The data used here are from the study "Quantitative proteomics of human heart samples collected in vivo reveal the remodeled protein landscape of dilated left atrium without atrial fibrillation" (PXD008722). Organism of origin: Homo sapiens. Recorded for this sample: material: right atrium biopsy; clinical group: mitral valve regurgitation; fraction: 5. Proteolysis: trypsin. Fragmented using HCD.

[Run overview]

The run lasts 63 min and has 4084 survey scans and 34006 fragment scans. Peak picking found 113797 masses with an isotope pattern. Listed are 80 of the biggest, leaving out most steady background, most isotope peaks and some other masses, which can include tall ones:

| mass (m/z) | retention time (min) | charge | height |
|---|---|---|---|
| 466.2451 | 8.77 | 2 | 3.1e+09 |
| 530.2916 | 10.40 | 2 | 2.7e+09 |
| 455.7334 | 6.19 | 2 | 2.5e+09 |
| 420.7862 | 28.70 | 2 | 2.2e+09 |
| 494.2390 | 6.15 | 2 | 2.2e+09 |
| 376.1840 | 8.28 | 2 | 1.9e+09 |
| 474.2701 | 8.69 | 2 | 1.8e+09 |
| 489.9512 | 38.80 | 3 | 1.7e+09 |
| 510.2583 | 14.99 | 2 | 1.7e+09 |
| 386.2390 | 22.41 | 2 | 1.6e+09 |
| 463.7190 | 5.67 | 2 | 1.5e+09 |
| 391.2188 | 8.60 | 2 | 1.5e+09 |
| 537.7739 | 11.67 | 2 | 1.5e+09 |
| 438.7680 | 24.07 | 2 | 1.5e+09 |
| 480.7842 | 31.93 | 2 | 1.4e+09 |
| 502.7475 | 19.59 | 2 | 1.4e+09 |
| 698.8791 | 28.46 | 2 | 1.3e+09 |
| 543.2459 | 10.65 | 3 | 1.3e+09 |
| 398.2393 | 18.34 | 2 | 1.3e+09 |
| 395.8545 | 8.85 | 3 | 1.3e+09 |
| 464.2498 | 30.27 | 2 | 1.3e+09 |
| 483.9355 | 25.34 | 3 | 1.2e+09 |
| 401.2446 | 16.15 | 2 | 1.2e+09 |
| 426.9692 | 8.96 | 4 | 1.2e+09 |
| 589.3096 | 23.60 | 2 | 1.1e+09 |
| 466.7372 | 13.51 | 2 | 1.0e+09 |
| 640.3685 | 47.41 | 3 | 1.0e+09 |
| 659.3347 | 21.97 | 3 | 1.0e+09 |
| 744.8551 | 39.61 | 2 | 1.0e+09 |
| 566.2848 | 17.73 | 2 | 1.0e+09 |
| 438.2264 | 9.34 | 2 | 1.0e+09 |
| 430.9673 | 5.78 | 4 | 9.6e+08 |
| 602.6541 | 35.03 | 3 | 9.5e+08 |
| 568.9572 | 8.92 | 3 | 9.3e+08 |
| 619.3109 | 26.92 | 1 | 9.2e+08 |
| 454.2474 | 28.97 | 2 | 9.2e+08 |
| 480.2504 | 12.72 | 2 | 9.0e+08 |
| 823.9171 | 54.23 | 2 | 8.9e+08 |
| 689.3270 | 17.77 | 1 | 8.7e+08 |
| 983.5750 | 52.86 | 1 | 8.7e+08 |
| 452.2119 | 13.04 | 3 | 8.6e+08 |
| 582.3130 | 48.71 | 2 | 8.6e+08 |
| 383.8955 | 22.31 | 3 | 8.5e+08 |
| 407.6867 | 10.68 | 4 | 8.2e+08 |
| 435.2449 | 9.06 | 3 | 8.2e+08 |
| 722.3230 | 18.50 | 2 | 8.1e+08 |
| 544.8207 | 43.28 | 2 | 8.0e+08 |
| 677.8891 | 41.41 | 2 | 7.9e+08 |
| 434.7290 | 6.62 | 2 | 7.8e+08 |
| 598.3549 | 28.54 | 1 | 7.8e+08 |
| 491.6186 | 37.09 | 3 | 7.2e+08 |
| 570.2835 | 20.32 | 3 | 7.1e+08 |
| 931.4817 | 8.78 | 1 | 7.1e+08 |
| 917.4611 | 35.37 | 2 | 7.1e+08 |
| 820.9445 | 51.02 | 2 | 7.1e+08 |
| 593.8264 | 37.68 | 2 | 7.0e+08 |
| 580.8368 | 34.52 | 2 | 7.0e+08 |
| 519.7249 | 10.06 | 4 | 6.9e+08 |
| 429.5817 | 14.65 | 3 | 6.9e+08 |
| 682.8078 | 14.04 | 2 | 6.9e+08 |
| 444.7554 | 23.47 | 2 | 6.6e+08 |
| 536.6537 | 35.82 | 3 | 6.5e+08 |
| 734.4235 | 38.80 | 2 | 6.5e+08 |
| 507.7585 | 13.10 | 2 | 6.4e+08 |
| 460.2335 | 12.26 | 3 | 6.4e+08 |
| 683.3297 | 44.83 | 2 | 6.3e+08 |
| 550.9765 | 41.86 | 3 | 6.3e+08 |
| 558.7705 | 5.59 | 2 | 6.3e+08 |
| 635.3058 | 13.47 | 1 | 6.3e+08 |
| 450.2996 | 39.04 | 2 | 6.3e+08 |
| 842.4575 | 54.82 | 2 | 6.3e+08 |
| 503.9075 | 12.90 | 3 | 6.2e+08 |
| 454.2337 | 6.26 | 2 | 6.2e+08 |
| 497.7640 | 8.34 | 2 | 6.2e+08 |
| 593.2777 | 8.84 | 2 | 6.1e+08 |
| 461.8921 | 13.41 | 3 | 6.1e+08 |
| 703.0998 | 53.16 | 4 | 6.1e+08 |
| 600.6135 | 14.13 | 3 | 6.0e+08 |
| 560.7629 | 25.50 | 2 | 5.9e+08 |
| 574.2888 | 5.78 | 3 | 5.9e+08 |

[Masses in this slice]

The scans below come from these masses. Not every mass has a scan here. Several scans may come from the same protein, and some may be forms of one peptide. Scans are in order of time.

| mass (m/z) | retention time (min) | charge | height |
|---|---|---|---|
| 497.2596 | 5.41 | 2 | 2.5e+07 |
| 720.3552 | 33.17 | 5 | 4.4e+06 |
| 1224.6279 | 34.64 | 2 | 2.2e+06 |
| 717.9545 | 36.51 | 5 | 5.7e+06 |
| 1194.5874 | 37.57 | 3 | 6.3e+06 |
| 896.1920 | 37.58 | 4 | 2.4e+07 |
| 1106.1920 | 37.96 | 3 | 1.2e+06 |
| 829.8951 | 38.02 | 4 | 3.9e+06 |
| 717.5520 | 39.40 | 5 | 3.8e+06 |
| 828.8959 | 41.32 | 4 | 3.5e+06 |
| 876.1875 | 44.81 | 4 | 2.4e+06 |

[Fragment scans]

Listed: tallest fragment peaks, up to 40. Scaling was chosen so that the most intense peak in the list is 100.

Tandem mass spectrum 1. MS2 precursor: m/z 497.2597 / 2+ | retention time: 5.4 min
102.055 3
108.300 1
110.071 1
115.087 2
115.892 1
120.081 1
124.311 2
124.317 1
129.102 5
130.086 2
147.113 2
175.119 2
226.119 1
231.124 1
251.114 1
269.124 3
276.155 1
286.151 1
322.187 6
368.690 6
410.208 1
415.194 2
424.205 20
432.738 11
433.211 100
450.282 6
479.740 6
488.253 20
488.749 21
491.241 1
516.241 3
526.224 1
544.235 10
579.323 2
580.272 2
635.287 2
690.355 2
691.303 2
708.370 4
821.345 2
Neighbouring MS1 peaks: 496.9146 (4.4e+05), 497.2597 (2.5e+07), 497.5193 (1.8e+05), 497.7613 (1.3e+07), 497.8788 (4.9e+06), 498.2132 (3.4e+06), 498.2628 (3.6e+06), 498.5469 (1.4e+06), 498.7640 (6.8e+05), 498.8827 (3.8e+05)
Peak identities:
| m/z | ion |
|---|---|
| 147.113 | y1 +K |
| 450.282 | y3 +FR |
| 579.323 | y4 +E |
| 708.370 | y5 +E |
| 432.738 | y6(2+) +R |
| 286.151 | b2 +ER |
| 415.194 | b3 +E |
| 544.235 | b4 +E |
| 691.303 | b5 +F |
| 424.205 | b6(2+) +R |
| 129.102 | y1-H2O |
| 130.086 | y1-NH3 |
| 690.355 | y5-H2O |
| 269.124 | b2-NH3 |
| 526.224 | b4-H2O |
| 102.055 | a1 |
| 516.241 | a4 |
| 488.253 | prec-H2O(2+) |
| 488.749 | prec-NH3(2+) |
| 120.081 | F immonium |
Candidate: EREEFRK
Estimated confidence: 0.99
Could also be: none in contention
Protein: COX assembly mitochondrial protein homolog (CMC1, Q7Z7K0)

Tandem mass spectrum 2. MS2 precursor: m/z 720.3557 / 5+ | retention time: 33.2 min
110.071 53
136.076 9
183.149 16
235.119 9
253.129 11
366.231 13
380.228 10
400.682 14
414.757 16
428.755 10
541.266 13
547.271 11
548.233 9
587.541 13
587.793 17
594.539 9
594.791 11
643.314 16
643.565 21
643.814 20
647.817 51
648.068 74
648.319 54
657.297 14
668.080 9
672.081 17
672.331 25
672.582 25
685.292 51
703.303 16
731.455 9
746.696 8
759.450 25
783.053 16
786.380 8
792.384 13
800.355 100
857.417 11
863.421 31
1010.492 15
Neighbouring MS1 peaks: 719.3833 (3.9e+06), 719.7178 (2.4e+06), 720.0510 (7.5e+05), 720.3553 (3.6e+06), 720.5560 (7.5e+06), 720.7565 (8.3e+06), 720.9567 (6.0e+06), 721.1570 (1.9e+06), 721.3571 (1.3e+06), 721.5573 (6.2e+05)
Peak identities:
| m/z | ion |
|---|---|
| 253.129 | y2 +HP |
| 703.303 | y6 |
| 800.355 | y7 +P |
| 400.682 | y7(2+) |
| 1010.492 | y9 +PL |
| 759.450 | b6 |
| 380.228 | b6(2+) |
| 428.755 | b7(2+) +P |
| 547.271 | b14(3+) |
| 746.696 | b19(3+) |
| 792.384 | b20(3+) +H |
| 863.421 | b22(3+) +VN |
| 235.119 | y2-H2O |
| 685.292 | y6-H2O |
| 731.455 | a6 |
| 548.233 | int PTGYE |
| 110.071 | H immonium |
| 136.076 | Y immonium |
Candidate: IRTKPYPW[+15.9949]GDGNHTLFHNSHVNPLPTGYEHP
Estimated confidence: 0.30
Could also be: none in contention
Protein: Cytochrome c oxidase subunit 6A2, mitochondrial (COX6A2, Q02221), if the peptide is right

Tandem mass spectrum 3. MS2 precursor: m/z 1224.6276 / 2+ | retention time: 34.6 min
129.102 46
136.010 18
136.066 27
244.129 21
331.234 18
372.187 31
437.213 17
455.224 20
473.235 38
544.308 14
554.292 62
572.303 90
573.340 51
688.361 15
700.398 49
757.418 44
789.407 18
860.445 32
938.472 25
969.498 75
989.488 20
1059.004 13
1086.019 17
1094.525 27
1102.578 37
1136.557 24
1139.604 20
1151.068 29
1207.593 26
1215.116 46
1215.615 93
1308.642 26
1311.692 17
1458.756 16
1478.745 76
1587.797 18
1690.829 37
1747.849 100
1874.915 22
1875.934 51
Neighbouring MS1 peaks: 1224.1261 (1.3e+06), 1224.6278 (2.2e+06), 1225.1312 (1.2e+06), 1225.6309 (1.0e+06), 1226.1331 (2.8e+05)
Peak identities:
| m/z | ion |
|---|---|
| 331.234 | y3 +AIK |
| 573.340 | y5 +NQ |
| 688.361 | y6 +D |
| 789.407 | y7 +T |
| 860.445 | y8 +A |
| 989.488 | y9 +E |
| 1136.557 | y10 +F |
| 1207.593 | y11 +A |
| 1308.642 | y12 +T |
| 1478.745 | y14 +GL |
| 1690.829 | y16 +PD |
| 1747.849 | y17 +G |
| 1875.934 | y18 +K |
| 938.472 | y18(2+) |
| 1102.578 | y21(2+) +KTV |
| 372.187 | b4 |
| 473.235 | b5 +T |
| 572.303 | b6 +V |
| 700.398 | b7 +K |
| 757.418 | b8 +G |
| 969.498 | b10 +PD |
| 1139.604 | b12 +GL |
| 1311.692 | b14 +TA |
| 1458.756 | b15 +F |
| 1587.797 | b16 +E |
| 1874.915 | b19 +ATD |
| 1059.004 | b21(2+) +NQ |
| 1094.525 | b22(2+) +A |
| 1151.068 | b23(2+) +I |
| 129.102 | y1-H2O |
| 455.224 | b5-H2O |
| 554.292 | b6-H2O |
| 1086.019 | b22-NH3(2+) |
| 544.308 | a6 |
| 1215.116 | prec-H2O(2+) |
| 1215.615 | prec-NH3(2+) |
| 244.129 | int DK |
Candidate: GADKTVKGPDGLTAFEATDNQAIK via the M+1 peak
Estimated confidence: 0.99
Could also be: none in contention
Protein: Myotrophin (MTPN, P58546)

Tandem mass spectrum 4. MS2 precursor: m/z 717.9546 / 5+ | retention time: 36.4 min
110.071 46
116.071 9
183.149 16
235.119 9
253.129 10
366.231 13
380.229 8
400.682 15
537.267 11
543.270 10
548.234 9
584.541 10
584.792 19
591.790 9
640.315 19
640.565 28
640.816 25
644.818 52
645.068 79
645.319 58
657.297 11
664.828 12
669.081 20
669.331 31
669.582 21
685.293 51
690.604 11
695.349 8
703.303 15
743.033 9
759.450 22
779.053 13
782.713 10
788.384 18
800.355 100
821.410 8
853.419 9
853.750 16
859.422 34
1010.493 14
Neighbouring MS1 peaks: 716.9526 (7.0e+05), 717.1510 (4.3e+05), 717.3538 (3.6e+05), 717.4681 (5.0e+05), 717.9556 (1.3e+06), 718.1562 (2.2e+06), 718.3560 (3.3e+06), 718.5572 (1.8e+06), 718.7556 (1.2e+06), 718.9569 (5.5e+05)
Peak identities:
| m/z | ion |
|---|---|
| 116.071 | y1 +P |
| 253.129 | y2 +H |
| 703.303 | y6 |
| 800.355 | y7 +P |
| 400.682 | y7(2+) |
| 1010.493 | y9 +PL |
| 759.450 | b6 |
| 380.229 | b6(2+) |
| 695.349 | b12(2+) |
| 543.270 | b14(3+) +HT |
| 788.384 | b20(3+) |
| 821.410 | b21(3+) +V |
| 859.422 | b22(3+) +N |
| 235.119 | y2-H2O |
| 685.293 | y6-H2O |
| 548.234 | int PTGYE |
| 110.071 | H immonium |
Candidate: IRTKPYPW[+3.9949]GDGNHTLFHNSHVNPLPTGYEHP
Estimated confidence: 0.35
Could also be: none in contention
Protein: Cytochrome c oxidase subunit 6A2, mitochondrial (COX6A2, Q02221), if the peptide is right

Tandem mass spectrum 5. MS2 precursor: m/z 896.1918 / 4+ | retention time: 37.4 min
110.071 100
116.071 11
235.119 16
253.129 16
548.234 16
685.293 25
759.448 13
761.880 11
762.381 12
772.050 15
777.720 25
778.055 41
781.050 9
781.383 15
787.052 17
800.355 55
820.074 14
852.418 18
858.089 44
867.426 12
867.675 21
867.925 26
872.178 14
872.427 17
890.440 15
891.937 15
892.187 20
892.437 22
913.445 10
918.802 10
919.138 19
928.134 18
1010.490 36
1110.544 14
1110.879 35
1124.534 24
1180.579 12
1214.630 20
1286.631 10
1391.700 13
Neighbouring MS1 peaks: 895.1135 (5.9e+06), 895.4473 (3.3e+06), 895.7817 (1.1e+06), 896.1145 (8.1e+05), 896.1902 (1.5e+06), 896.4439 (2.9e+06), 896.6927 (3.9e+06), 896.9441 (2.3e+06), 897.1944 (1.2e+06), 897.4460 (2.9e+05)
Peak identities:
| m/z | ion |
|---|---|
| 116.071 | y1 +P |
| 253.129 | y2 +H |
| 800.355 | y7 |
| 913.445 | y8 +L |
| 1010.490 | y9 +P |
| 1124.534 | y10 +N |
| 867.925 | y30(4+) |
| 759.448 | b6 |
| 1214.630 | b10 |
| 761.880 | b13(2+) +GNH |
| 787.052 | b20(3+) |
| 820.074 | b21(3+) +V |
| 1286.631 | b22(2+) +N |
| 858.089 | b22(3+) |
| 890.440 | b23(3+) +P |
| 1391.700 | b24(2+) +L |
| 928.134 | b24(3+) |
| 1110.544 | b29(3+) |
| 235.119 | y2-H2O |
| 685.293 | y6-H2O |
| 891.937 | prec-NH3(4+) |
| 548.234 | int PTGYE |
| 110.071 | H immonium |
| 762.381 | b13(2+) iso1 |
| 892.187 | prec-NH3(4+) iso1 |
| 892.437 | prec-NH3(4+) iso2 |
| 1110.879 | b29(3+) iso1 |
Candidate: IRTKPYPWGDGNHTLFHNSHVNPLPTGYEHP
Estimated confidence: 0.90
Could also be: none in contention
Protein: Cytochrome c oxidase subunit 6A2, mitochondrial (COX6A2, Q02221)

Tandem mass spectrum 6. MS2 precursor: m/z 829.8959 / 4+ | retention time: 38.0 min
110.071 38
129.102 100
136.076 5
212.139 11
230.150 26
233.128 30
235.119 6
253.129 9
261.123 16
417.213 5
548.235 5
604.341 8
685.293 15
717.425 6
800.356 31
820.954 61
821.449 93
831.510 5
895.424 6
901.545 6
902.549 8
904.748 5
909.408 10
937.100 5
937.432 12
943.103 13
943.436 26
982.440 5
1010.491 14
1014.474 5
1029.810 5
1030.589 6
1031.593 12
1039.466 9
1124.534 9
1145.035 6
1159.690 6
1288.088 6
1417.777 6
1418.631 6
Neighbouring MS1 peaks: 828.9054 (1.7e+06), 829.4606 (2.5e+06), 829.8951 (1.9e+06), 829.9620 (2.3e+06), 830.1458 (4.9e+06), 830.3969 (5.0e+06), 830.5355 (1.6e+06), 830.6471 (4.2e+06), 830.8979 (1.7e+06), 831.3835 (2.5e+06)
Peak identities:
| m/z | ion |
|---|---|
| 253.129 | y2 +HP |
| 800.356 | y7 |
| 1010.491 | y9 +PL |
| 1124.534 | y10 +N |
| 943.103 | y25(3+) |
| 1029.810 | y27(3+) +PY |
| 230.150 | b2 +TK |
| 235.119 | y2-H2O |
| 685.293 | y6-H2O |
| 895.424 | y8-H2O |
| 212.139 | b2-H2O |
| 1145.035 | b20-H2O(2+) |
| 548.235 | int PTGYE |
| 110.071 | H immonium |
| 136.076 | Y immonium |
| 943.436 | y25(3+) iso1 |
Candidate: TKPYPW[+3.9949]GDGNHTLFHNSHVNPLPTGYEHP
Estimated confidence: 0.30
Could also be: none in contention
Protein: Cytochrome c oxidase subunit 6A2, mitochondrial (COX6A2, Q02221), if the peptide is right

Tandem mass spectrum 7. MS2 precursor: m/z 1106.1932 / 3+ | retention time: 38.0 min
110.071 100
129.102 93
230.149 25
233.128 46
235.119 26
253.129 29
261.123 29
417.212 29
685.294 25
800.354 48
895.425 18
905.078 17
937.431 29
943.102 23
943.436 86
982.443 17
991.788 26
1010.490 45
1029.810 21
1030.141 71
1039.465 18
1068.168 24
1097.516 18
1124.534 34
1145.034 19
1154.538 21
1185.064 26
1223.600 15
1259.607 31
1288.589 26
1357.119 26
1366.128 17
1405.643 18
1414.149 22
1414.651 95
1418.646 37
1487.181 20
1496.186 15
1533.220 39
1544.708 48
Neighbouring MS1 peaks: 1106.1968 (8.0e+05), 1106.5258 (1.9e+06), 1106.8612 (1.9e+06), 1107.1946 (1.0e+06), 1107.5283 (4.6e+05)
Peak identities:
| m/z | ion |
|---|---|
| 253.129 | y2 +HP |
| 800.354 | y7 |
| 1010.490 | y9 +PL |
| 1124.534 | y10 +N |
| 1223.600 | y11 +V |
| 1414.149 | y25(2+) |
| 1029.810 | y27(3+) +PY |
| 230.149 | b2 +TK |
| 235.119 | y2-H2O |
| 685.294 | y6-H2O |
| 895.425 | y8-H2O |
| 1544.708 | y14-NH3 |
| 1357.119 | y24-NH3(2+) |
| 1405.643 | y25-NH3(2+) |
| 1145.034 | b20-H2O(2+) |
| 110.071 | H immonium |
| 1030.141 | y27(3+) iso1 |
Candidate: TKPYPW[+3.9949]GDGNHTLFHNSHVNPLPTGYEHP
Estimated confidence: 0.30
Could also be: none in contention
Protein: Cytochrome c oxidase subunit 6A2, mitochondrial (COX6A2, Q02221), if the peptide is right

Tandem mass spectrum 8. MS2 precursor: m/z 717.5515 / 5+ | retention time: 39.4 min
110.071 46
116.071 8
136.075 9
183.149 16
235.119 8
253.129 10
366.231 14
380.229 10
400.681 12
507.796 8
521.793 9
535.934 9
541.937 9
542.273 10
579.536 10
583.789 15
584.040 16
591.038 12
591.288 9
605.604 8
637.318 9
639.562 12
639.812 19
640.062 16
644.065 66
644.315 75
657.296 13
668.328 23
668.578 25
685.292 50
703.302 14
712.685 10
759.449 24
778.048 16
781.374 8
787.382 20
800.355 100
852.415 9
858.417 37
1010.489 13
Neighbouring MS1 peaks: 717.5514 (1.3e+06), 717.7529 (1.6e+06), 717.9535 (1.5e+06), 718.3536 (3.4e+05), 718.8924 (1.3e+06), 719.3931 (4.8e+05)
Peak identities:
| m/z | ion |
|---|---|
| 116.071 | y1 +P |
| 253.129 | y2 +H |
| 703.302 | y6 |
| 800.355 | y7 +P |
| 400.681 | y7(2+) |
| 1010.489 | y9 +PL |
| 781.374 | y14(2+) |
| 759.449 | b6 |
| 380.229 | b6(2+) |
| 521.793 | b8(2+) +PW |
| 712.685 | b18(3+) |
| 787.382 | b20(3+) +SH |
| 858.417 | b22(3+) +VN |
| 235.119 | y2-H2O |
| 685.292 | y6-H2O |
| 110.071 | H immonium |
| 136.075 | Y immonium |
Candidate: IRTKPYPWGDGN[+0.9840]HTLFHNSHVNPLPTGYEHP via the M+1 peak
Estimated confidence: 0.50
Could also be: IRTKPYPWGDGNHTLFHN[+0.9840]SHVNPLPTGYEHP via the M+1 peak, 0.20; IRTKPYPWGDGNHTLFHNSHVN[+0.9840]PLPTGYEHP via the M+1 peak, 0.15
Protein: Cytochrome c oxidase subunit 6A2, mitochondrial (COX6A2, Q02221)

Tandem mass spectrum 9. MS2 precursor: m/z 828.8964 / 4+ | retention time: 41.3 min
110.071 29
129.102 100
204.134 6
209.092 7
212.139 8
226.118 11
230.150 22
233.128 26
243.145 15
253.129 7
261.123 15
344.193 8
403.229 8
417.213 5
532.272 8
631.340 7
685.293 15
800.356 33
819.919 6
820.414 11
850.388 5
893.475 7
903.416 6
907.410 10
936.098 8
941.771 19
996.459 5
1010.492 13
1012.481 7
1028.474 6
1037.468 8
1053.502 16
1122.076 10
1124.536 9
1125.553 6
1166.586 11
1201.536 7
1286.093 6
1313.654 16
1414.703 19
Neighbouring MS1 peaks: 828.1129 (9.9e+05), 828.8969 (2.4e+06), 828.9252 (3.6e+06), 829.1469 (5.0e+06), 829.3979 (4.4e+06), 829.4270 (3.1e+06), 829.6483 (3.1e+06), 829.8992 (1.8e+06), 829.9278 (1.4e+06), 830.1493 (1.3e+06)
Compared with scan 5, the neutral mass is about 269.18 Da lighter. Shared peaks include that scan's y2, y7, y9 and y10.
Peak identities:
| m/z | ion |
|---|---|
| 253.129 | y2 +HP |
| 800.356 | y7 |
| 1010.492 | y9 +PL |
| 1124.536 | y10 +N |
| 941.771 | y25(3+) |
| 1028.474 | y27(3+) +PY |
| 230.150 | b2 +TK |
| 685.293 | y6-H2O |
| 212.139 | b2-H2O |
| 110.071 | H immonium |
Candidate: TKPYPWGDGNHTLFHNSHVNPLPTGYEHP
Estimated confidence: 0.60
Could also be: none in contention
Protein: Cytochrome c oxidase subunit 6A2, mitochondrial (COX6A2, Q02221), if the peptide is right

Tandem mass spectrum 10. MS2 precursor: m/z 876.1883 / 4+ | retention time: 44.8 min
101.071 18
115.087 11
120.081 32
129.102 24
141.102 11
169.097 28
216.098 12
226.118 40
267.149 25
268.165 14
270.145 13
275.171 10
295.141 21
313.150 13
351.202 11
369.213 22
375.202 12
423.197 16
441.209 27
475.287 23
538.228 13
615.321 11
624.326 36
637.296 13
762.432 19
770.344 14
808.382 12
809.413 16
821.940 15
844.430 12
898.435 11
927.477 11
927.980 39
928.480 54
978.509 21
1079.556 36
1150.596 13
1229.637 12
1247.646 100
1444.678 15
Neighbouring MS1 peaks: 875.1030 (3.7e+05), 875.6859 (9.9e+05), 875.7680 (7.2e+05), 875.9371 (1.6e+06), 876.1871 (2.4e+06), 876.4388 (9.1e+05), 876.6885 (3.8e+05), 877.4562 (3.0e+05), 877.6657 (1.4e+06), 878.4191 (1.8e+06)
Peak identities:
| m/z | ion |
|---|---|
| 275.171 | y2 +QK |
| 475.287 | y4 +TV |
| 762.432 | y7 +STV |
| 978.509 | y9 +TD |
| 1079.556 | y10 +T |
| 1150.596 | y11 +A |
| 1247.646 | y12 +P |
| 624.326 | y12(2+) |
| 844.430 | y16(2+) |
| 295.141 | b2 +FF |
| 538.228 | b4 +NE |
| 637.296 | b5 +V |
| 1444.678 | b12 |
| 129.102 | y1-H2O |
| 1229.637 | y12-H2O |
| 615.321 | y12-H2O(2+) |
| 898.435 | b16-NH3(2+) |
| 267.149 | a2 |
| 141.102 | int PA-CO |
| 169.097 | int PA |
| 216.098 | int QS |
| 226.118 | int PQ |
| 268.165 | int PAV |
| 270.145 | int TPA |
| 313.150 | int PQS |
| 369.213 | int TPAV |
| 441.209 | int PQSQ |
| 101.071 | Q immonium |
| 120.081 | F immonium |
Candidate: FFNEVFKDSTQTPAVTPQSQPATTDSTVTVQK via the M+2 peak
Estimated confidence: 0.90
Could also be: none in contention
Protein: Carnitine O-palmitoyltransferase 2, mitochondrial (CPT2, P23786)

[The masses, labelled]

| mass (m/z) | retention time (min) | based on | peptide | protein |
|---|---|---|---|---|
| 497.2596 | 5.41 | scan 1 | EREEFRK | CMC1 |
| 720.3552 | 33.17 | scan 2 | IRTKPYPW[+15.9949]GDGNHTLFHNSHVNPLPTGYEHP (only a guess) | COX6A2, if the peptide is right |
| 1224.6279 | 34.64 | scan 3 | GADKTVKGPDGLTAFEATDNQAIK via the M+1 peak | MTPN |
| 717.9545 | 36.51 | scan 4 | IRTKPYPW[+3.9949]GDGNHTLFHNSHVNPLPTGYEHP (only a guess) | COX6A2, if the peptide is right |
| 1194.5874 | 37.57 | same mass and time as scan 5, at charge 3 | IRTKPYPWGDGNHTLFHNSHVNPLPTGYEHP | COX6A2 |
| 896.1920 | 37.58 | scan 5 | IRTKPYPWGDGNHTLFHNSHVNPLPTGYEHP | COX6A2 |
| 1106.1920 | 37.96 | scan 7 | TKPYPW[+3.9949]GDGNHTLFHNSHVNPLPTGYEHP (only a guess) | COX6A2, if the peptide is right |
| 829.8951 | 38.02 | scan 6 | TKPYPW[+3.9949]GDGNHTLFHNSHVNPLPTGYEHP (only a guess) | COX6A2, if the peptide is right |
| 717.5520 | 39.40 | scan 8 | IRTKPYPWGDGN[+0.9840]HTLFHNSHVNPLPTGYEHP via the M+1 peak (uncertain) | COX6A2 |
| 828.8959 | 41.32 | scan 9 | TKPYPWGDGNHTLFHNSHVNPLPTGYEHP (uncertain) | COX6A2, if the peptide is right |
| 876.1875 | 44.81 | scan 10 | FFNEVFKDSTQTPAVTPQSQPATTDSTVTVQK via the M+2 peak | CPT2 |